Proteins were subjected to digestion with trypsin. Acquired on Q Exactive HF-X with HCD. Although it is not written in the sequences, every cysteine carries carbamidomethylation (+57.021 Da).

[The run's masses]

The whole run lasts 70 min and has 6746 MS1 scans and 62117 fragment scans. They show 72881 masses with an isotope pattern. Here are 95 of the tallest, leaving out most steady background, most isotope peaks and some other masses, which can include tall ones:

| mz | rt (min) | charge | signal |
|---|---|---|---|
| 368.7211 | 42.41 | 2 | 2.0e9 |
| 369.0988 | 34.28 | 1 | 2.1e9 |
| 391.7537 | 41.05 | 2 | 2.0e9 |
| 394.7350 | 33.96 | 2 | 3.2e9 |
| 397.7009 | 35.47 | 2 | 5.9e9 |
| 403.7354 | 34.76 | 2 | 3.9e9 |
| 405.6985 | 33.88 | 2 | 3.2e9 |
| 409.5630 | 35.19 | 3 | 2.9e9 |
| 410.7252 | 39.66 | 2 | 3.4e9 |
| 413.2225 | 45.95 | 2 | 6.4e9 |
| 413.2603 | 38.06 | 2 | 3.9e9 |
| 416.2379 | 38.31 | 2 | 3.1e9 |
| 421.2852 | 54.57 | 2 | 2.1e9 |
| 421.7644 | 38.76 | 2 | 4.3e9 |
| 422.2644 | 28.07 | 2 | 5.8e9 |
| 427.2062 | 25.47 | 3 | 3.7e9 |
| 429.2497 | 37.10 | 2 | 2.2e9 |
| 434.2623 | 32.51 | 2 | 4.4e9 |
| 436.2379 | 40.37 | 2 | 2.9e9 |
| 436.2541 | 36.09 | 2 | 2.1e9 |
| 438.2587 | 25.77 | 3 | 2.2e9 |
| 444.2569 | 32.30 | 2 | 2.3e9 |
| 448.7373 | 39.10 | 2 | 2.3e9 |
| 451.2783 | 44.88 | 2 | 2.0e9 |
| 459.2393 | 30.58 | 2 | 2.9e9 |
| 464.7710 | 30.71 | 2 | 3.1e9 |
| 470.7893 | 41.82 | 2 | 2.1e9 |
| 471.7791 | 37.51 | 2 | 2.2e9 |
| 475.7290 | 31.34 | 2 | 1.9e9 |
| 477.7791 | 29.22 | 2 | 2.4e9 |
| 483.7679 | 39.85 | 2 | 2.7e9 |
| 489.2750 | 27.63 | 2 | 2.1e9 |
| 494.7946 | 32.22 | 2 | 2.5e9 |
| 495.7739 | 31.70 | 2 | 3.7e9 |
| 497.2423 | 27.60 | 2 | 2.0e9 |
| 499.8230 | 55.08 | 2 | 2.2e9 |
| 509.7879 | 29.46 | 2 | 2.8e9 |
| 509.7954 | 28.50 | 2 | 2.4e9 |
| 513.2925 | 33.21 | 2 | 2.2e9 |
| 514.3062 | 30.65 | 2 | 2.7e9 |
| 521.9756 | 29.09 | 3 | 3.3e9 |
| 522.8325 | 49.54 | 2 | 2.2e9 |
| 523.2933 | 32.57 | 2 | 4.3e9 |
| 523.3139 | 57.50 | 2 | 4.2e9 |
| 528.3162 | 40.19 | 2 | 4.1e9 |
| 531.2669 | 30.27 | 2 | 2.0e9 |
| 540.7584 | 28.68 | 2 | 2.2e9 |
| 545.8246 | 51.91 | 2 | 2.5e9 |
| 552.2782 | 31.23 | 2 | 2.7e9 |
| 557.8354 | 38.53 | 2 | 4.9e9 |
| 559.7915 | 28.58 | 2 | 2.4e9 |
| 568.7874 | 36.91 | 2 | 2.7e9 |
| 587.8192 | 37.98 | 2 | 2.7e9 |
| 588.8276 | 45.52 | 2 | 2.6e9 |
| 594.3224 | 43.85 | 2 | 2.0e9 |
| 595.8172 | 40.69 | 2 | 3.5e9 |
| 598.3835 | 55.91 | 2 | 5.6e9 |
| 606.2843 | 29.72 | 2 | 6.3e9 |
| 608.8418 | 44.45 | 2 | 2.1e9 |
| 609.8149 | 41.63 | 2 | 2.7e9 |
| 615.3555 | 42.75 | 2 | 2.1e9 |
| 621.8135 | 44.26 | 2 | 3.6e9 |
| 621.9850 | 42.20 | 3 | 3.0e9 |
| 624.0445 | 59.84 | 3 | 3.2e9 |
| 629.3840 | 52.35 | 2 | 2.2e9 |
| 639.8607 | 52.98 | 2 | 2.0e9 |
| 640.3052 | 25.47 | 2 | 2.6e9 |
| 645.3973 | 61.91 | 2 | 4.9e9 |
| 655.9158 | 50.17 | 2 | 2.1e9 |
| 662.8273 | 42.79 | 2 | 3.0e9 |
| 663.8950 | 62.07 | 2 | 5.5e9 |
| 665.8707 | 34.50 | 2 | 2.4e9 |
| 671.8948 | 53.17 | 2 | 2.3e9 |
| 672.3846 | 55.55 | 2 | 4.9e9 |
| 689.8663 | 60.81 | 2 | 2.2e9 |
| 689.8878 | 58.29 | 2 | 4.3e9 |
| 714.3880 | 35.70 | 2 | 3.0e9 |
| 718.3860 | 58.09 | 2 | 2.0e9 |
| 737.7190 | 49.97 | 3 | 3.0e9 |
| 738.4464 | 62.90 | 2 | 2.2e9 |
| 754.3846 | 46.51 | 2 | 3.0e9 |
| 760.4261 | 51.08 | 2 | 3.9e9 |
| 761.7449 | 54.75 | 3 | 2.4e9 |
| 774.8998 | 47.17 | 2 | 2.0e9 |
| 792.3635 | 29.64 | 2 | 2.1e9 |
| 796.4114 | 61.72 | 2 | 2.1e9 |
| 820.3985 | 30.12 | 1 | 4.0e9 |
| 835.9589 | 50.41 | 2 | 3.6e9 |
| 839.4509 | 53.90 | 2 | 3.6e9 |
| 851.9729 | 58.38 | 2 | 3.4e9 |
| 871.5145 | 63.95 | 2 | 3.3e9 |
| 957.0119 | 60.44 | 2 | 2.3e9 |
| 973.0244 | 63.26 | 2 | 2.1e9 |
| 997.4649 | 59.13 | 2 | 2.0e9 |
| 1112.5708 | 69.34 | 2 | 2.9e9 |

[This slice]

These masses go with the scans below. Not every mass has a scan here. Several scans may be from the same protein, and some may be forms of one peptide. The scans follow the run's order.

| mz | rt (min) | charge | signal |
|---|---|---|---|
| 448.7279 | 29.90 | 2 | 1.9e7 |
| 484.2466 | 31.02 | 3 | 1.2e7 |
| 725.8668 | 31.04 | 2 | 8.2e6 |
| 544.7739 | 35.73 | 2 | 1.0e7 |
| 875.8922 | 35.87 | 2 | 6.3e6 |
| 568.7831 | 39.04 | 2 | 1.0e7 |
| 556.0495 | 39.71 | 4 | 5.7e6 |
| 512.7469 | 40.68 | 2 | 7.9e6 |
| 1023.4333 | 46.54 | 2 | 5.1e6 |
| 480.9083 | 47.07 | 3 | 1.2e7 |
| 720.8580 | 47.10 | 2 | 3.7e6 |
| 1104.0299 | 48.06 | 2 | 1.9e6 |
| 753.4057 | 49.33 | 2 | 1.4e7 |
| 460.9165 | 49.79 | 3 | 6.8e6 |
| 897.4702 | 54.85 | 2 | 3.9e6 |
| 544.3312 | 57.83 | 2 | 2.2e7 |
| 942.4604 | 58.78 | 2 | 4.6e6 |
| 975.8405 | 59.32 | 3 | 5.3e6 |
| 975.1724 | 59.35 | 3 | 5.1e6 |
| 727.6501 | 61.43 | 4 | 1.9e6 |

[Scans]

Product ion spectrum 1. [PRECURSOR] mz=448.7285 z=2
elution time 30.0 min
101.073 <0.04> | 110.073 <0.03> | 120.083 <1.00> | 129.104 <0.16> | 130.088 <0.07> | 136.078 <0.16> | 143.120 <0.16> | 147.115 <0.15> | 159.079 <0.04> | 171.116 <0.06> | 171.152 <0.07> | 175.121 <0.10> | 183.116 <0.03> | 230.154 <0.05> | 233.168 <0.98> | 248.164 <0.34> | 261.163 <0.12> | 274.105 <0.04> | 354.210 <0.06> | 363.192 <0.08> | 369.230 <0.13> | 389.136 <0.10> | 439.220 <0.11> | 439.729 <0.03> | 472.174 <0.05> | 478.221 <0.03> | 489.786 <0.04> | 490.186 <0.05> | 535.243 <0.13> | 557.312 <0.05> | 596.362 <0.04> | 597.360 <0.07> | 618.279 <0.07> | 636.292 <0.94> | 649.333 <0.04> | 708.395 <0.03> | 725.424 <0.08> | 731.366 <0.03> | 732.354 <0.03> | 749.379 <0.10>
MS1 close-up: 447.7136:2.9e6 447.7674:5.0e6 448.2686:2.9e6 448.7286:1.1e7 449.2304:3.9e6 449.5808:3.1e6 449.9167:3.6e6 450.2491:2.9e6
Assignment: FITGDDTK
Probability correct: 99%
Could also be: none
From: Sugar ABC transporter substrate-binding protein (MX635_02780, A0A4R9CL12)
Assignments:
- 120.08: immonium F
- 129.10: y1-H2O
- 130.09: y1-NH3
- 147.12: y1
- 159.08: internal TG
- 230.15: y2-H2O
- 233.17: a2
- 248.16: y2
- 261.16: b2
- 274.11: internal TGD
- 363.19: y3
- 389.14: internal TGDD
- 478.22: y4
- 535.24: y5
- 618.28: y6-H2O
- 636.29: y6
- 731.37: y7-H2O
- 732.35: y7-NH3
- 749.38: y7

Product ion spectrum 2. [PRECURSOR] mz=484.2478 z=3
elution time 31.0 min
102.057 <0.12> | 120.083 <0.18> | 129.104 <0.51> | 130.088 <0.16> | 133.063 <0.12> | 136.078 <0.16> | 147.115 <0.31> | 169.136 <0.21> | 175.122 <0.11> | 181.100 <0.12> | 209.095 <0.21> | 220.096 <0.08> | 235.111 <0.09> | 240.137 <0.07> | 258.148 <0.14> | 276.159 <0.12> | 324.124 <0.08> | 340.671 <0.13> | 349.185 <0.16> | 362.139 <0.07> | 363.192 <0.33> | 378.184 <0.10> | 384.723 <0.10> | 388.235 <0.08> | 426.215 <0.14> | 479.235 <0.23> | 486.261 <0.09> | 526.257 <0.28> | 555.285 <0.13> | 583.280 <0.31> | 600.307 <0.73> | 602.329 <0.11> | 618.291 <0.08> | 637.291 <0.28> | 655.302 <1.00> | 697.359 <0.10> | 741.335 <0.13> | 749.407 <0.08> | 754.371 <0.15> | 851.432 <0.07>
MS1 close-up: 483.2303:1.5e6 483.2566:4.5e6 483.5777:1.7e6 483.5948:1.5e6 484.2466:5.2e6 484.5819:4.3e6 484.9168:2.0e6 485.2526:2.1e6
Assignment: LKEDNPVEYSEK
Probability correct: 99%
Could also be: none
From: Sugar ABC transporter substrate-binding protein (MX635_02780, A0A4R9CL12)
Assignments:
- 102.06: immonium E
- 129.10: y1-H2O
- 130.09: y1-NH3
- 136.08: immonium Y
- 147.12: y1
- 258.15: y2-H2O
- 276.16: y2
- 340.67: b6-NH3^2+
- 349.19: b6^2+
- 363.19: y3
- 426.22: y7^2+
- 486.26: b4
- 526.26: y4
- 583.28: b5-NH3
- 600.31: b5
- 637.29: y5-H2O
- 655.30: y5
- 697.36: b6
- 754.37: y6
- 851.43: y7

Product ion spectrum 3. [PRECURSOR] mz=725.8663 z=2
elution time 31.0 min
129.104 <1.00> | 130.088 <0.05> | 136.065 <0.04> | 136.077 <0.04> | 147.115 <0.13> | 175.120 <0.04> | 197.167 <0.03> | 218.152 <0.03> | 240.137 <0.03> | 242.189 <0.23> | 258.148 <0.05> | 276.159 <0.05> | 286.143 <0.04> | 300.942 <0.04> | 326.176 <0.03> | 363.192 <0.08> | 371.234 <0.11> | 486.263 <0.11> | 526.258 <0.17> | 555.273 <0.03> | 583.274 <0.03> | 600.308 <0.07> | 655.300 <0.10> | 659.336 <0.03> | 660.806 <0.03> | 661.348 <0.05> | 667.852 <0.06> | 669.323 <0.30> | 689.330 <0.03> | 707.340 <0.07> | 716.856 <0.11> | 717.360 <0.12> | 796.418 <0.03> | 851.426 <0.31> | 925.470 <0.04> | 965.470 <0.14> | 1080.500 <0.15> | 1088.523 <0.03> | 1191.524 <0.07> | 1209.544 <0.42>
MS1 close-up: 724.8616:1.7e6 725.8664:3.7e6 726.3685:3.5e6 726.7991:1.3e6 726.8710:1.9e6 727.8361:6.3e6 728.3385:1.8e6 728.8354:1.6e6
Same neutral mass as scan 2, in a different charge state and at about the same time. The peaks in common include scan 2's b4, b5, y1, y2, y3, y4, y5 and y7.
Assignment: LKEDNPVEYSEK
Probability correct: 99%
Could also be: none
From: Sugar ABC transporter substrate-binding protein (MX635_02780, A0A4R9CL12)
Assignments:
- 129.10: y1-H2O
- 130.09: y1-NH3
- 136.08: immonium Y
- 147.12: y1
- 242.19: b2
- 258.15: y2-H2O
- 276.16: y2
- 326.18: internal PVE
- 363.19: y3
- 371.23: b3
- 486.26: b4
- 526.26: y4
- 583.27: b5-NH3
- 600.31: b5
- 655.30: y5
- 660.81: y11-NH3^2+
- 669.32: y11^2+
- 716.86: precursor-H2O^2+
- 717.36: precursor-H2O^2+ isotope
- 851.43: y7
- 925.47: b8
- 965.47: y8
- 1080.50: y9
- 1191.52: y10-H2O
- 1209.54: y10

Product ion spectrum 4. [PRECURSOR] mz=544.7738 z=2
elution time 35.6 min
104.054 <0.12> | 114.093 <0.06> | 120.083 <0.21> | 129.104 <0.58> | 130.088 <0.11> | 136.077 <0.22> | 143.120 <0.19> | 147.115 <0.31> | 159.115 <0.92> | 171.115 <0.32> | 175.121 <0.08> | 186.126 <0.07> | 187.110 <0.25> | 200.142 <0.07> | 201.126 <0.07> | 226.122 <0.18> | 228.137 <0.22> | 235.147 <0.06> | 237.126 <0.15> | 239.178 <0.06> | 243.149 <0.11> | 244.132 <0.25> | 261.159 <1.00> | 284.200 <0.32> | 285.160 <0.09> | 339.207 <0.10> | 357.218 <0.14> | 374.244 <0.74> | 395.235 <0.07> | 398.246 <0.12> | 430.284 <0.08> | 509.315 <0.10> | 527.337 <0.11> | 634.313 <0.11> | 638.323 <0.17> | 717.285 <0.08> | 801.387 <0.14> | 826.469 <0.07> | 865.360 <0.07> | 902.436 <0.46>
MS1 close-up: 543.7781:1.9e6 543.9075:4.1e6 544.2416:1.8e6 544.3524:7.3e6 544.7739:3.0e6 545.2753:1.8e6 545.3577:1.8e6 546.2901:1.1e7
Assignment: SVTYDQTFK
Probability correct: 99%
Could also be: none
From: Sugar ABC transporter substrate-binding protein (MX635_02780, A0A4R9CL12)
Assignments:
- 120.08: immonium F
- 129.10: y1-H2O
- 130.09: y1-NH3
- 136.08: immonium Y
- 147.12: y1
- 159.12: a2
- 187.11: b2
- 395.24: y3
- 638.32: y5
- 801.39: y6
- 902.44: y7

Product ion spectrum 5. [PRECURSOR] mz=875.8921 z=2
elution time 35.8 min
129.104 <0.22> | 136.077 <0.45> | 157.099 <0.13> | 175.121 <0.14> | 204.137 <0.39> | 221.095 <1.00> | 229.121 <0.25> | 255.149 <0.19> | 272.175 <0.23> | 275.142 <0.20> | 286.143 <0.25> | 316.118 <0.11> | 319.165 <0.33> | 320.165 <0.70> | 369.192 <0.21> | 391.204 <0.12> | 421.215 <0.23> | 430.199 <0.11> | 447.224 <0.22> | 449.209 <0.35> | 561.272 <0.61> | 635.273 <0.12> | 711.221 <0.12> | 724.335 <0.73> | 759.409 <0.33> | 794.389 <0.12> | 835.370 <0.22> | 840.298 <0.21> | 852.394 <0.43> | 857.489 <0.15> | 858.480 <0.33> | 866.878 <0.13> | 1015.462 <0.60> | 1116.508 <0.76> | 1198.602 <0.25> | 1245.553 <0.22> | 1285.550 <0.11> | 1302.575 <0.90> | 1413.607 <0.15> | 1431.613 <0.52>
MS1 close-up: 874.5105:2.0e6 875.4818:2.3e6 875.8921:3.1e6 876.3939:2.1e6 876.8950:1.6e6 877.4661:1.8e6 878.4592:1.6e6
Assignment: YGVEGETYQYNQDGK
Probability correct: 99%
Could also be: none
From: Sugar ABC transporter substrate-binding protein (MX635_02780, A0A4R9CL12)
Assignments:
- 129.10: y1-H2O
- 136.08: immonium Y
- 157.10: internal GV
- 204.14: y2
- 221.10: b2
- 229.12: internal VE
- 286.14: internal GVE
- 316.12: internal EGE
- 319.17: y3
- 320.17: b3
- 421.22: a4
- 430.20: y4-NH3
- 447.22: y4
- 449.21: b4
- 561.27: y5
- 635.27: b6
- 724.34: y6
- 835.37: y7-NH3
- 852.39: y7
- 1015.46: y8
- 1116.51: y9
- 1245.55: y10
- 1285.55: y11-NH3
- 1302.58: y11
- 1413.61: y12-H2O
- 1431.61: y12

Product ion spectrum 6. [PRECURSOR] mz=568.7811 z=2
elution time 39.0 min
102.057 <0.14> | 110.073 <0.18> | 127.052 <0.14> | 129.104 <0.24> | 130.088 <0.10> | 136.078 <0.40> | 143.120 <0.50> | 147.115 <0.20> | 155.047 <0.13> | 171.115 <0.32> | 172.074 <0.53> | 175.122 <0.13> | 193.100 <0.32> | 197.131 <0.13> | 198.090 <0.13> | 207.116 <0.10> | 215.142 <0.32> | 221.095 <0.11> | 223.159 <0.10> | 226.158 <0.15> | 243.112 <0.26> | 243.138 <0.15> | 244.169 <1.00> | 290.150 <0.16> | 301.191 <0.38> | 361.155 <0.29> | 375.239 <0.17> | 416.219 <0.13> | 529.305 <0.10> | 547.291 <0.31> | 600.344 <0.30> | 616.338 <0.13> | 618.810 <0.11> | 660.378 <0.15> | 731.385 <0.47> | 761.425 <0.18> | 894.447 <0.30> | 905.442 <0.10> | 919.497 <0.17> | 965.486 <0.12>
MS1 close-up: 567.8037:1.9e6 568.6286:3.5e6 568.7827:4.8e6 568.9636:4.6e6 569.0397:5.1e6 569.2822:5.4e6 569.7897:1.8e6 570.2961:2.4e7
Assignment: GNAYMAIDGPK
Probability correct: 99%
Could also be: none
From: Sugar ABC transporter substrate-binding protein (MX635_02780, A0A4R9CL12)
Assignments:
- 129.10: y1-H2O
- 130.09: y1-NH3
- 136.08: immonium Y
- 147.12: y1
- 155.05: b2-NH3
- 172.07: b2
- 226.16: y2-H2O
- 243.11: b3
- 244.17: y2
- 301.19: y3
- 416.22: y4
- 529.31: y5
- 600.34: y6
- 731.39: y7
- 894.45: y8
- 965.49: y9

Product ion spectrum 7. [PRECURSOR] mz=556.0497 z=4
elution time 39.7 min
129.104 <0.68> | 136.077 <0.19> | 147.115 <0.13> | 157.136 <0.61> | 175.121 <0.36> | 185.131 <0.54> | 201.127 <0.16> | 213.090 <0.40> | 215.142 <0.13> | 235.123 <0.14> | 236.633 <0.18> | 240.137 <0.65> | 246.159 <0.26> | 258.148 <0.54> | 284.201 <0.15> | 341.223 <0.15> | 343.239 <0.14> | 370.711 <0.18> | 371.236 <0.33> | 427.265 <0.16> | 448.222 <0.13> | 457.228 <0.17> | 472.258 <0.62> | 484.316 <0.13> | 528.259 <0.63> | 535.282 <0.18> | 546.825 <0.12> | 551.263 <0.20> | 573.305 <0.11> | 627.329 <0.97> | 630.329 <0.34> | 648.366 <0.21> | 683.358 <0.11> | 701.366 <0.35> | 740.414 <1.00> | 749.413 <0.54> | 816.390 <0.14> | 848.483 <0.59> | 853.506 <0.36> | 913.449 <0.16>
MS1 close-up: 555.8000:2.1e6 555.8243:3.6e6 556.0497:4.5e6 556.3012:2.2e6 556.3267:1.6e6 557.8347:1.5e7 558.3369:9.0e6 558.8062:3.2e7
Assignment: LKPHFIIENTNPDAGTPEAR as its M+1 isotope
Probability correct: 90%
Could also be: none
From: Sugar ABC transporter substrate-binding protein (MX635_02780, A0A4R9CL12)
Assignments:
- 175.12: y1
- 236.63: y4^2+
- 246.16: y2
- 448.22: y9-H2O^2+
- 457.23: y9^2+
- 472.26: y4
- 546.83: b9^2+
- 573.31: y5
- 630.33: y6
- 683.36: y7-H2O
- 701.37: y7
- 816.39: y8
- 913.45: y9

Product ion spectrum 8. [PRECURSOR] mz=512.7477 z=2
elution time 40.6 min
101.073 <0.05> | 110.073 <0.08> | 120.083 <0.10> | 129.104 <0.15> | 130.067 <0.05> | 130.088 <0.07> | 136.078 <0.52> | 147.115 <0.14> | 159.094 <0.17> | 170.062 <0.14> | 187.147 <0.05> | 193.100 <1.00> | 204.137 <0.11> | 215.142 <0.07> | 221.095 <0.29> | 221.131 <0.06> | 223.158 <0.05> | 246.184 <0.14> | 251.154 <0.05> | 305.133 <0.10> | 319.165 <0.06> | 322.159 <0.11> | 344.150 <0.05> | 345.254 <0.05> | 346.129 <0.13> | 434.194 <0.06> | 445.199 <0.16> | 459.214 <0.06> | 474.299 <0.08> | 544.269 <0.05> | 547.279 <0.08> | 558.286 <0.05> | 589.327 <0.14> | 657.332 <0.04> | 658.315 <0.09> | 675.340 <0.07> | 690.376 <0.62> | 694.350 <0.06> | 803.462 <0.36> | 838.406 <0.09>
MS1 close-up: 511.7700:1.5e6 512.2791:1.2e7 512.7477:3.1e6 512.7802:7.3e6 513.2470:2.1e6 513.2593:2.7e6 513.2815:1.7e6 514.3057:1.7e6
Assignment: WYQLDDGK
Probability correct: 99%
Could also be: none
From: Sugar ABC transporter substrate-binding protein (MX635_02780, A0A4R9CL12)
Assignments:
- 101.07: immonium Q
- 129.10: y1-H2O
- 130.09: y1-NH3
- 136.08: immonium Y
- 147.12: y1
- 159.09: immonium W
- 204.14: y2
- 319.17: y3
- 322.16: a2
- 344.15: internal LDD
- 434.19: y4
- 547.28: y5
- 657.33: y6-H2O
- 658.32: y6-NH3
- 675.34: y6
- 838.41: y7
Probable second peptide in the scan: GYITDEVVK, 2+, precursor 512.28. Ions: b2 221.10, y2 246.18, y3 345.25, y4 474.30, y5 589.33, y6 690.38, y7 803.46

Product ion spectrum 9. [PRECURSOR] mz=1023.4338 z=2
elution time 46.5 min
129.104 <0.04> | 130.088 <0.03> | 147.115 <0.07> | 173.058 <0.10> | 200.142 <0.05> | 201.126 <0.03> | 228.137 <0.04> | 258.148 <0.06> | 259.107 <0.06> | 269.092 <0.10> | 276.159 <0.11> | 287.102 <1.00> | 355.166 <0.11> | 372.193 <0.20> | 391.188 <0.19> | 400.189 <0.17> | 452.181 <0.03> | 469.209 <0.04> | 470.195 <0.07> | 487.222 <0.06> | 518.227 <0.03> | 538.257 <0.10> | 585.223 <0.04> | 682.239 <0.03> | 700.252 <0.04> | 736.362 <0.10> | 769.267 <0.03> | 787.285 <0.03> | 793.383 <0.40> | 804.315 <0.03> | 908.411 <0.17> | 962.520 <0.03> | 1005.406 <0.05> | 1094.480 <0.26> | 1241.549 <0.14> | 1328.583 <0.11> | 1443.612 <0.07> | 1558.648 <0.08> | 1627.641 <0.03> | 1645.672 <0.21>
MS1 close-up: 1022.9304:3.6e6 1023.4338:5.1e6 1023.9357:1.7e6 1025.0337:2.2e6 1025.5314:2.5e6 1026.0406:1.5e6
Assignment: DGNISDDSFADDGPTFDEK as its M+1 isotope
Probability correct: 99%
Could also be: none
From: Sugar ABC transporter substrate-binding protein (MX635_02780, A0A4R9CL12)
Assignments:
- 129.10: y1-H2O
- 130.09: y1-NH3
- 147.12: y1
- 173.06: b2
- 200.14: internal NI-CO
- 201.13: internal IS
- 228.14: internal NI
- 258.15: y2-H2O
- 259.11: a3
- 269.09: b3-H2O
- 276.16: y2
- 287.10: b3
- 372.19: a4
- 391.19: y3
- 400.19: b4
- 469.21: b5-H2O
- 470.20: b5-NH3
- 487.22: b5
- 538.26: y4
- 585.22: b6-NH3
- 700.25: b7-NH3
- 736.36: y6
- 787.29: b8-NH3
- 793.38: y7
- 804.32: b8
- 908.41: y8
- 1094.48: y10
- 1241.55: y11
- 1328.58: y12
- 1443.61: y13
- 1558.65: y14
- 1645.67: y15

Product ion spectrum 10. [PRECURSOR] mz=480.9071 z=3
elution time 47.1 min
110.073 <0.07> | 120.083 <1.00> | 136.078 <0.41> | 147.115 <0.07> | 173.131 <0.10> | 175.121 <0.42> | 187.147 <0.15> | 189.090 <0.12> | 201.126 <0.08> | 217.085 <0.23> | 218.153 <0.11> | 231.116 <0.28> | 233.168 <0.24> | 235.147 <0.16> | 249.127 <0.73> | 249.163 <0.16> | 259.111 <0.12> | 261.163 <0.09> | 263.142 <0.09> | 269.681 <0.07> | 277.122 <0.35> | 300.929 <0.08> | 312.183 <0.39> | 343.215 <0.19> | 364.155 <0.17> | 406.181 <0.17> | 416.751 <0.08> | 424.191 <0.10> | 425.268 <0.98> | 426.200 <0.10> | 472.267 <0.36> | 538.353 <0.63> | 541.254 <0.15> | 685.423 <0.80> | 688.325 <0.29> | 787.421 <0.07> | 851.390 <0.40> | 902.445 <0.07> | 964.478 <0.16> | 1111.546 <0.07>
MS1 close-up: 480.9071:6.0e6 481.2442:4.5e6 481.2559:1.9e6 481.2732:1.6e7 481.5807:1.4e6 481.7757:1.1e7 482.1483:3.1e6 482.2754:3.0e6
Assignment: ISEFLYFNHDR
Probability correct: 98%
Could also be: none
From: Sugar ABC transporter substrate-binding protein (MX635_02780, A0A4R9CL12)
Assignments:
- 110.07: immonium H
- 120.08: immonium F
- 136.08: immonium Y
- 173.13: a2
- 175.12: y1
- 201.13: b2
- 364.16: internal SEF
- 426.20: y6^2+
- 541.25: y4
- 688.33: y5
- 851.39: y6
- 964.48: y7
- 1111.55: y8

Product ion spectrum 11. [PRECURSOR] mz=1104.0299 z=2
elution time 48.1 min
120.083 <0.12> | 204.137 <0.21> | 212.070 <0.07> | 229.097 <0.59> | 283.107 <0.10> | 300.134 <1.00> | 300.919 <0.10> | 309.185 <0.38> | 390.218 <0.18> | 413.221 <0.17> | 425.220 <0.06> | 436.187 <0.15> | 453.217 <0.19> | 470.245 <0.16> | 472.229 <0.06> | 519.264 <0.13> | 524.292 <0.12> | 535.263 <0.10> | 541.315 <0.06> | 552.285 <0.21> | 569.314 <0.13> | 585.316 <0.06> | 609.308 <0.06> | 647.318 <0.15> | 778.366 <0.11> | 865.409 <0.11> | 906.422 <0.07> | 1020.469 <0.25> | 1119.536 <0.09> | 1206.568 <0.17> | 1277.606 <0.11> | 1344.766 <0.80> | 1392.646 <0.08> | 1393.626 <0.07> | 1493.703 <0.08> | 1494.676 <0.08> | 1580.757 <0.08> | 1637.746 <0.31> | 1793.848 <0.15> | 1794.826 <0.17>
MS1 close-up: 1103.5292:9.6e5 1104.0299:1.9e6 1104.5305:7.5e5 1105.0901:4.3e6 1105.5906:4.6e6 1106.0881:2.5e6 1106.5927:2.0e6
Assignment: NNALGVGSTDASVNQMQEWGK as its M+1 isotope
Probability correct: 99%
Could also be: none
From: Sugar ABC transporter substrate-binding protein (MX635_02780, A0A4R9CL12)
Assignments:
- 204.14: y2
- 212.07: b2-NH3
- 229.10: b2
- 283.11: b3-NH3
- 300.13: b3
- 390.22: y3
- 413.22: b4
- 453.22: b5-NH3
- 470.25: b5
- 519.26: y4
- 541.32: a6
- 552.29: b6-NH3
- 569.31: b6
- 609.31: b7-NH3
- 647.32: y5
- 778.37: y6
- 906.42: y7
- 1020.47: y8
- 1119.54: y9
- 1206.57: y10
- 1277.61: y11
- 1392.65: y12
- 1493.70: y13
- 1637.75: y15
- 1793.85: y17

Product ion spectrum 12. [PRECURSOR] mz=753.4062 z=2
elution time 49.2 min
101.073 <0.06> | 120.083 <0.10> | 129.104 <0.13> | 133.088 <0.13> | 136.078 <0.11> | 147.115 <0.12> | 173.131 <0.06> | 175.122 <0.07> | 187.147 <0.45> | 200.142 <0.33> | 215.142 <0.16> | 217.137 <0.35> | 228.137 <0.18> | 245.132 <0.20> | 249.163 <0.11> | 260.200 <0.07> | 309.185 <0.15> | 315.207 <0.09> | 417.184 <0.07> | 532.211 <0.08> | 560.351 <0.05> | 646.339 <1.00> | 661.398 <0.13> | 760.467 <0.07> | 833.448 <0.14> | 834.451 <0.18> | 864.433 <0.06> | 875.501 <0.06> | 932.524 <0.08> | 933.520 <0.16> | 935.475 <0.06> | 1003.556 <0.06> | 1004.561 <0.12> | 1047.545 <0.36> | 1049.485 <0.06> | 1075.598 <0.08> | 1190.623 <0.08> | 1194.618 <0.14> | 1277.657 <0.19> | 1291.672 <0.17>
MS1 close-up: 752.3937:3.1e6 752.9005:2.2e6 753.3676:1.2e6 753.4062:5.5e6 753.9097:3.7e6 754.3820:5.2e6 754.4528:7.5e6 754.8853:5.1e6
Assignment: TIPFGDDVTTAQIK
Probability correct: 99%
Could also be: none
From: Sugar ABC transporter substrate-binding protein (MX635_02780, A0A4R9CL12)
Assignments:
- 101.07: immonium Q
- 120.08: immonium F
- 129.10: y1-H2O
- 147.12: y1
- 187.15: a2
- 215.14: b2
- 217.14: internal PF-CO
- 245.13: internal PF
- 260.20: y2
- 417.18: internal PFGD
- 532.21: internal PFGDD
- 560.35: y5
- 646.34: y12^2+
- 661.40: y6
- 760.47: y7
- 875.50: y8
- 1047.55: y10
- 1194.62: y11
- 1291.67: y12

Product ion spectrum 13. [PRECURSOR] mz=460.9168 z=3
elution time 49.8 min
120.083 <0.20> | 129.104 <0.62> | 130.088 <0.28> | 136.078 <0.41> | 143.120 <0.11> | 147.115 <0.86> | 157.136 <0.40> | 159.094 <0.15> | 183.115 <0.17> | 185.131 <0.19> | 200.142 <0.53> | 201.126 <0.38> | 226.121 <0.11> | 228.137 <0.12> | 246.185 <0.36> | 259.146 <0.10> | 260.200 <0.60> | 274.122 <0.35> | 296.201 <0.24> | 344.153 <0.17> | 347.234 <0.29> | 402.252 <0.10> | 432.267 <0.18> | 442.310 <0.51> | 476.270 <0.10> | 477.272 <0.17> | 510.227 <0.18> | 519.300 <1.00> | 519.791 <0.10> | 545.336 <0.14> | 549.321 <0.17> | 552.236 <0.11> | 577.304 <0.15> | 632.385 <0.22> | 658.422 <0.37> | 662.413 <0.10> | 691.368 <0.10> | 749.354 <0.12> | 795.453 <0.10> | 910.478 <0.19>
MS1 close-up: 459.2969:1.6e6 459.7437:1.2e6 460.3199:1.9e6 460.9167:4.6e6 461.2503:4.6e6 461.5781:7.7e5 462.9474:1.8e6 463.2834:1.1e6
Assignment: NLDKDYLSWVK
Probability correct: 99%
Could also be: none
From: Sugar ABC transporter substrate-binding protein (MX635_02780, A0A4R9CL12)
Assignments:
- 129.10: y1-H2O
- 130.09: y1-NH3
- 136.08: immonium Y
- 147.12: y1
- 159.09: immonium W
- 183.12: internal LS-H2O
- 200.14: a2
- 201.13: internal LS
- 228.14: b2
- 246.19: y2
- 274.12: internal SW
- 432.27: y3
- 519.30: y4
- 519.79: y8^2+
- 577.30: y9^2+
- 632.39: y5
- 749.35: b6
- 795.45: y6
- 910.48: y7

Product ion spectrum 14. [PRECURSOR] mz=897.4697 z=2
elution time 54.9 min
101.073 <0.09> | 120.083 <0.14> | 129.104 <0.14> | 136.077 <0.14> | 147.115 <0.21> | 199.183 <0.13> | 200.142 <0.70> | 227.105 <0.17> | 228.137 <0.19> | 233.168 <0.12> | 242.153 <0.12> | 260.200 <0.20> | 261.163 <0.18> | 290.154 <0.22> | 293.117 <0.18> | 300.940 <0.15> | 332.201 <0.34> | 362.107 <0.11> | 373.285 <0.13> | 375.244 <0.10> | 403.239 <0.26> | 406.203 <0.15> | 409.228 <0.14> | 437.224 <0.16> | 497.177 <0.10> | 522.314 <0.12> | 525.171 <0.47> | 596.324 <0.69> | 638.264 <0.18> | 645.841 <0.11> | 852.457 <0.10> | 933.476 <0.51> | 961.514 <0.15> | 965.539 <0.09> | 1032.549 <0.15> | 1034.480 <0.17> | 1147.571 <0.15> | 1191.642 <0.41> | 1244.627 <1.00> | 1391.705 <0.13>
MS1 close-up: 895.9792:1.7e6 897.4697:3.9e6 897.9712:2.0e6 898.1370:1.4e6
Assignment: IFAAFPDVPSSSDIATR
Probability correct: 90%
Could also be: none
From: Acetyl xylan esterase domain-containing protein (CKN69_05145, A0A7Z8CZ67)
Assignments:
- 120.08: immonium F
- 233.17: a2
- 261.16: b2
- 290.15: internal FAA
- 332.20: b3
- 375.24: a4
- 403.24: b4
- 437.22: internal FAAF
- 933.48: y9
- 1032.55: y10
- 1147.57: y11
- 1244.63: y12
- 1391.71: y13

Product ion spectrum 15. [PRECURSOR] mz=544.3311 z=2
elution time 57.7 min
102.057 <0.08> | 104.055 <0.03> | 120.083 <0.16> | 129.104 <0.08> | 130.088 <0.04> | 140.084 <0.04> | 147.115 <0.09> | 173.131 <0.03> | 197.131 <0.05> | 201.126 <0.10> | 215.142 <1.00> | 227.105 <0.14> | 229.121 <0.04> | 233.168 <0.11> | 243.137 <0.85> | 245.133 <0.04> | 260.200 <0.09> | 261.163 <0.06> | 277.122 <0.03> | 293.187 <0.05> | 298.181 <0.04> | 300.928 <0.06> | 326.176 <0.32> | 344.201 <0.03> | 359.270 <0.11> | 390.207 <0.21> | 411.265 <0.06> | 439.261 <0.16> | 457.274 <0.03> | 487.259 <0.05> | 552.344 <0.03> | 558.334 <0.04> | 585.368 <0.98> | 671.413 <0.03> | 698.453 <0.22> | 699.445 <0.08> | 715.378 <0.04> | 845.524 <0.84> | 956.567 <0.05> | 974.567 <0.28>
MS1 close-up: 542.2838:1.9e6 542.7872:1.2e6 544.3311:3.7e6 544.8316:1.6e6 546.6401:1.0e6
Assignment: IEFLPEVLK
Probability correct: 99%
Could also be: none
From: Sugar ABC transporter substrate-binding protein (MX635_02780, A0A4R9CL12)
Assignments:
- 102.06: immonium E
- 120.08: immonium F
- 129.10: y1-H2O
- 130.09: y1-NH3
- 147.12: y1
- 201.13: internal EV-CO
- 215.14: a2
- 227.11: internal PE
- 229.12: internal EV
- 233.17: internal FL-CO
- 243.14: b2
- 260.20: y2
- 261.16: internal FL
- 277.12: internal EF
- 293.19: y5^2+
- 326.18: internal PEV
- 359.27: y3
- 390.21: b3
- 439.26: internal LPEV
- 487.26: internal EFLP
- 585.37: y5
- 698.45: y6
- 845.52: y7
- 974.57: y8

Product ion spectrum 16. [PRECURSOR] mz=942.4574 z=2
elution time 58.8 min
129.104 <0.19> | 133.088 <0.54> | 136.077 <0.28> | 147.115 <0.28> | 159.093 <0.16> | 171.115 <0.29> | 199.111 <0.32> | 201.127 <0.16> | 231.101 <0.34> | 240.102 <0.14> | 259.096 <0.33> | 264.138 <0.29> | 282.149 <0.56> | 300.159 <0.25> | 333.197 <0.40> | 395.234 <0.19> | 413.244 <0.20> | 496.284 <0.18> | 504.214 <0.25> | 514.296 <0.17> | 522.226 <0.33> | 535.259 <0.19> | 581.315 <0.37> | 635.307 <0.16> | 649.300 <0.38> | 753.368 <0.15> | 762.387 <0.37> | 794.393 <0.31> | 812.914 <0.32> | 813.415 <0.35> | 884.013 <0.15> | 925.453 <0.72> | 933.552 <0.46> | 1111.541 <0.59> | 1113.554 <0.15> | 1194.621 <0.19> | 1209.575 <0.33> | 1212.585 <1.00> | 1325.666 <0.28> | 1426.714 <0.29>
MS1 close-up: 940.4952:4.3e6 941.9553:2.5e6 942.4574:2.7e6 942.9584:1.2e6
Assignment: EEPTTLTWYLNSDWK as its M+1 isotope
Probability correct: 99%
Could also be: none
From: Sugar ABC transporter substrate-binding protein (MX635_02780, A0A4R9CL12)
Assignments:
- 129.10: y1-H2O
- 136.08: immonium Y
- 147.12: y1
- 159.09: immonium W
- 171.12: internal PT-CO
- 199.11: internal PT
- 231.10: a2
- 259.10: b2
- 282.15: internal PTT-H2O
- 300.16: internal PTT
- 333.20: y2
- 413.24: internal PTTL
- 514.30: internal PTTLT
- 535.26: y4
- 649.30: y5
- 762.39: y6
- 812.91: y13^2+
- 813.42: y13^2+ isotope
- 925.45: y7
- 1111.54: y8
- 1212.59: y9
- 1325.67: y10
- 1426.71: y11

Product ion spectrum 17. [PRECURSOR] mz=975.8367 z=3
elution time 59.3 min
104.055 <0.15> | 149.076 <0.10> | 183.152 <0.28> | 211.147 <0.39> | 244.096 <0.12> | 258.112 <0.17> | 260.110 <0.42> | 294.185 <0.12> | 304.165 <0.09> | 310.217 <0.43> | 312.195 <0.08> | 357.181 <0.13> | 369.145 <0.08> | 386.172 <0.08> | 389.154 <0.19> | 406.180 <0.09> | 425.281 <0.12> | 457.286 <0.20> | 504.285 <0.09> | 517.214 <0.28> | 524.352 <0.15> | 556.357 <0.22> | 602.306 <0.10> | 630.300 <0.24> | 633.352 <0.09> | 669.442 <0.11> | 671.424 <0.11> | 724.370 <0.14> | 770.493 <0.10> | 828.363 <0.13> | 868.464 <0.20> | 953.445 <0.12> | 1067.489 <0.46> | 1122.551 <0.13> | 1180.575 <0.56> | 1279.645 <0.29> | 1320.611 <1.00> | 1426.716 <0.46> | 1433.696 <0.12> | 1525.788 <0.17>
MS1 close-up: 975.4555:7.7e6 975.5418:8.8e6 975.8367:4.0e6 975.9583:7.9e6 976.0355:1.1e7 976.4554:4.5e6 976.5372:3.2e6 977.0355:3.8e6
Assignment: no peptide assigned

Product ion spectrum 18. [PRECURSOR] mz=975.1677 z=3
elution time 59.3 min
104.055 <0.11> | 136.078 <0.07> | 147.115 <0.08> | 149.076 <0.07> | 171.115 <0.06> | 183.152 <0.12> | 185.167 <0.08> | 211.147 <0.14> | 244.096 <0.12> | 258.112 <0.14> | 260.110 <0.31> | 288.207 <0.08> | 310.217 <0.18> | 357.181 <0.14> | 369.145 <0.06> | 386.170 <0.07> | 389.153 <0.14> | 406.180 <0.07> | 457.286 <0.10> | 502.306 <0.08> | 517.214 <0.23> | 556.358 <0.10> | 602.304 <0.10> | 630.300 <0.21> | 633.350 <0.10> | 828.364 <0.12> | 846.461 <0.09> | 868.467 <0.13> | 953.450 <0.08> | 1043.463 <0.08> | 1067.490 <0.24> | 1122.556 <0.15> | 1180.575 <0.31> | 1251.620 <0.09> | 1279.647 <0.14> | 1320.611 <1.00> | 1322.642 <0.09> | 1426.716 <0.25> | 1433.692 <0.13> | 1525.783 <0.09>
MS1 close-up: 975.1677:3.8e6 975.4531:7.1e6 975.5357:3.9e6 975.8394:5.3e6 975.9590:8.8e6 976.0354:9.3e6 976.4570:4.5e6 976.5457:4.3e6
Assignment: QDIYEALGKPSVATQAEFENVMNQIK
Probability correct: 90%
Could also be: none
From: Sugar ABC transporter substrate-binding protein (MX635_02780, A0A4R9CL12)
Assignments:
- 104.06: immonium M
- 136.08: immonium Y
- 147.12: y1
- 244.10: b2
- 357.18: b3
- 502.31: y4
- 633.35: y5
- 846.46: y7
- 1251.62: y10
- 1433.69: y12-NH3
Probable second peptide in the scan: LTPIVFVINNDGYTVER, 2+, precursor 975.54. Ions: y8 953.45, y9 1067.49, y10 1180.58, y11 1279.65, y12 1426.72, y13 1525.78

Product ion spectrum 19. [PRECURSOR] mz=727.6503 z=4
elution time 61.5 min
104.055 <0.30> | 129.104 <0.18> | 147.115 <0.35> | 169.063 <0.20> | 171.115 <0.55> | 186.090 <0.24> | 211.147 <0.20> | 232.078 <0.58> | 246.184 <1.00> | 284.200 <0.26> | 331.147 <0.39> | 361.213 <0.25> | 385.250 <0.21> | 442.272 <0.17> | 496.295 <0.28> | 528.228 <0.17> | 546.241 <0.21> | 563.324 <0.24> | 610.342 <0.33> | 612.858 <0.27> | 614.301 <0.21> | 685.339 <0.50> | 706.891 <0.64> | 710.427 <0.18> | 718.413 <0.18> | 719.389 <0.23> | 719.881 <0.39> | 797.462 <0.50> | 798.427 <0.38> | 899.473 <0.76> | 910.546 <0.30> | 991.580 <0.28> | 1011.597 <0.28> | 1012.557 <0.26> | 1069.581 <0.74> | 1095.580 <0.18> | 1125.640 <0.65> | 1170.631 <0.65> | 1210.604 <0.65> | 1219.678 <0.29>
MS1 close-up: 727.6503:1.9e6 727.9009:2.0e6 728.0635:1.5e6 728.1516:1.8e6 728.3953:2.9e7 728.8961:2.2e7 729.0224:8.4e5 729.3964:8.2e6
Assignment: GQGGLTGDAHPYPIPLLPMPIAHGLLDR as its M+1 isotope
Probability correct: 60%
Could also be: none
From: Acetyl xylan esterase domain-containing protein (CKN69_05145, A0A7Z8CZ67), if the peptide is right
Assignments:
- 104.06: immonium M
- 169.06: b2-NH3
- 186.09: b2
- 496.30: y9^2+
- 610.34: y11^2+
- 991.58: y9
- 1219.68: y11

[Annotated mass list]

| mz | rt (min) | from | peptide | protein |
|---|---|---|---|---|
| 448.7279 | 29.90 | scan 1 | FITGDDTK | Sugar ABC transporter substrate-binding protein (A0A4R9CL12) |
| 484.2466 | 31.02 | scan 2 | LKEDNPVEYSEK | Sugar ABC transporter substrate-binding protein (A0A4R9CL12) |
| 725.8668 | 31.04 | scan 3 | LKEDNPVEYSEK | Sugar ABC transporter substrate-binding protein (A0A4R9CL12) |
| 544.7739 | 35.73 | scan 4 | SVTYDQTFK | Sugar ABC transporter substrate-binding protein (A0A4R9CL12) |
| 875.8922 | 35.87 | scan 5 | YGVEGETYQYNQDGK | Sugar ABC transporter substrate-binding protein (A0A4R9CL12) |
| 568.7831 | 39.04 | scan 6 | GNAYMAIDGPK | Sugar ABC transporter substrate-binding protein (A0A4R9CL12) |
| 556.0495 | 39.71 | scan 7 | LKPHFIIENTNPDAGTPEAR as its M+1 isotope | Sugar ABC transporter substrate-binding protein (A0A4R9CL12) |
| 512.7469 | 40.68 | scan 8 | WYQLDDGK | Sugar ABC transporter substrate-binding protein (A0A4R9CL12) |
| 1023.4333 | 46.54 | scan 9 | DGNISDDSFADDGPTFDEK as its M+1 isotope | Sugar ABC transporter substrate-binding protein (A0A4R9CL12) |
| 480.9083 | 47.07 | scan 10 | ISEFLYFNHDR | Sugar ABC transporter substrate-binding protein (A0A4R9CL12) |
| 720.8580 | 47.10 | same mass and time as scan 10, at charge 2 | ISEFLYFNHDR | Sugar ABC transporter substrate-binding protein (A0A4R9CL12) |
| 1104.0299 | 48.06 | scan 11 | NNALGVGSTDASVNQMQEWGK as its M+1 isotope | Sugar ABC transporter substrate-binding protein (A0A4R9CL12) |
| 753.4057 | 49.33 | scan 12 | TIPFGDDVTTAQIK | Sugar ABC transporter substrate-binding protein (A0A4R9CL12) |
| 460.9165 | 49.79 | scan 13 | NLDKDYLSWVK | Sugar ABC transporter substrate-binding protein (A0A4R9CL12) |
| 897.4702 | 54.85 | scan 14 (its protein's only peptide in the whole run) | IFAAFPDVPSSSDIATR | Acetyl xylan esterase domain-containing protein (A0A7Z8CZ67) (rests on one peptide) |
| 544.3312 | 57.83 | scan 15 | IEFLPEVLK | Sugar ABC transporter substrate-binding protein (A0A4R9CL12) |
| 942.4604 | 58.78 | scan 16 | EEPTTLTWYLNSDWK as its M+1 isotope | Sugar ABC transporter substrate-binding protein (A0A4R9CL12) |
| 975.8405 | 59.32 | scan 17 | not assigned | - |
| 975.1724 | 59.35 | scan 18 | QDIYEALGKPSVATQAEFENVMNQIK | Sugar ABC transporter substrate-binding protein (A0A4R9CL12) |
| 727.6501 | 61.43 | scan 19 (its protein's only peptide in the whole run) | GQGGLTGDAHPYPIPLLPMPIAHGLLDR as its M+1 isotope (uncertain) | Acetyl xylan esterase domain-containing protein (A0A7Z8CZ67), if the peptide is right (rests on one peptide) |

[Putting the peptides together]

- Scans 1, 2, 3, 4, 5, 6, 7, 8, 9, 10, 11, 12, 13, 15, 16 and 18: 15 peptides of Sugar ABC transporter substrate-binding protein (MX635_02780, A0A4R9CL12). These scans cover residues 55-83, 92-99, 146-162, 191-216, 259-269, 277-295, 325-335, 385-420, 423-454 and 457-476 of its 539 residues.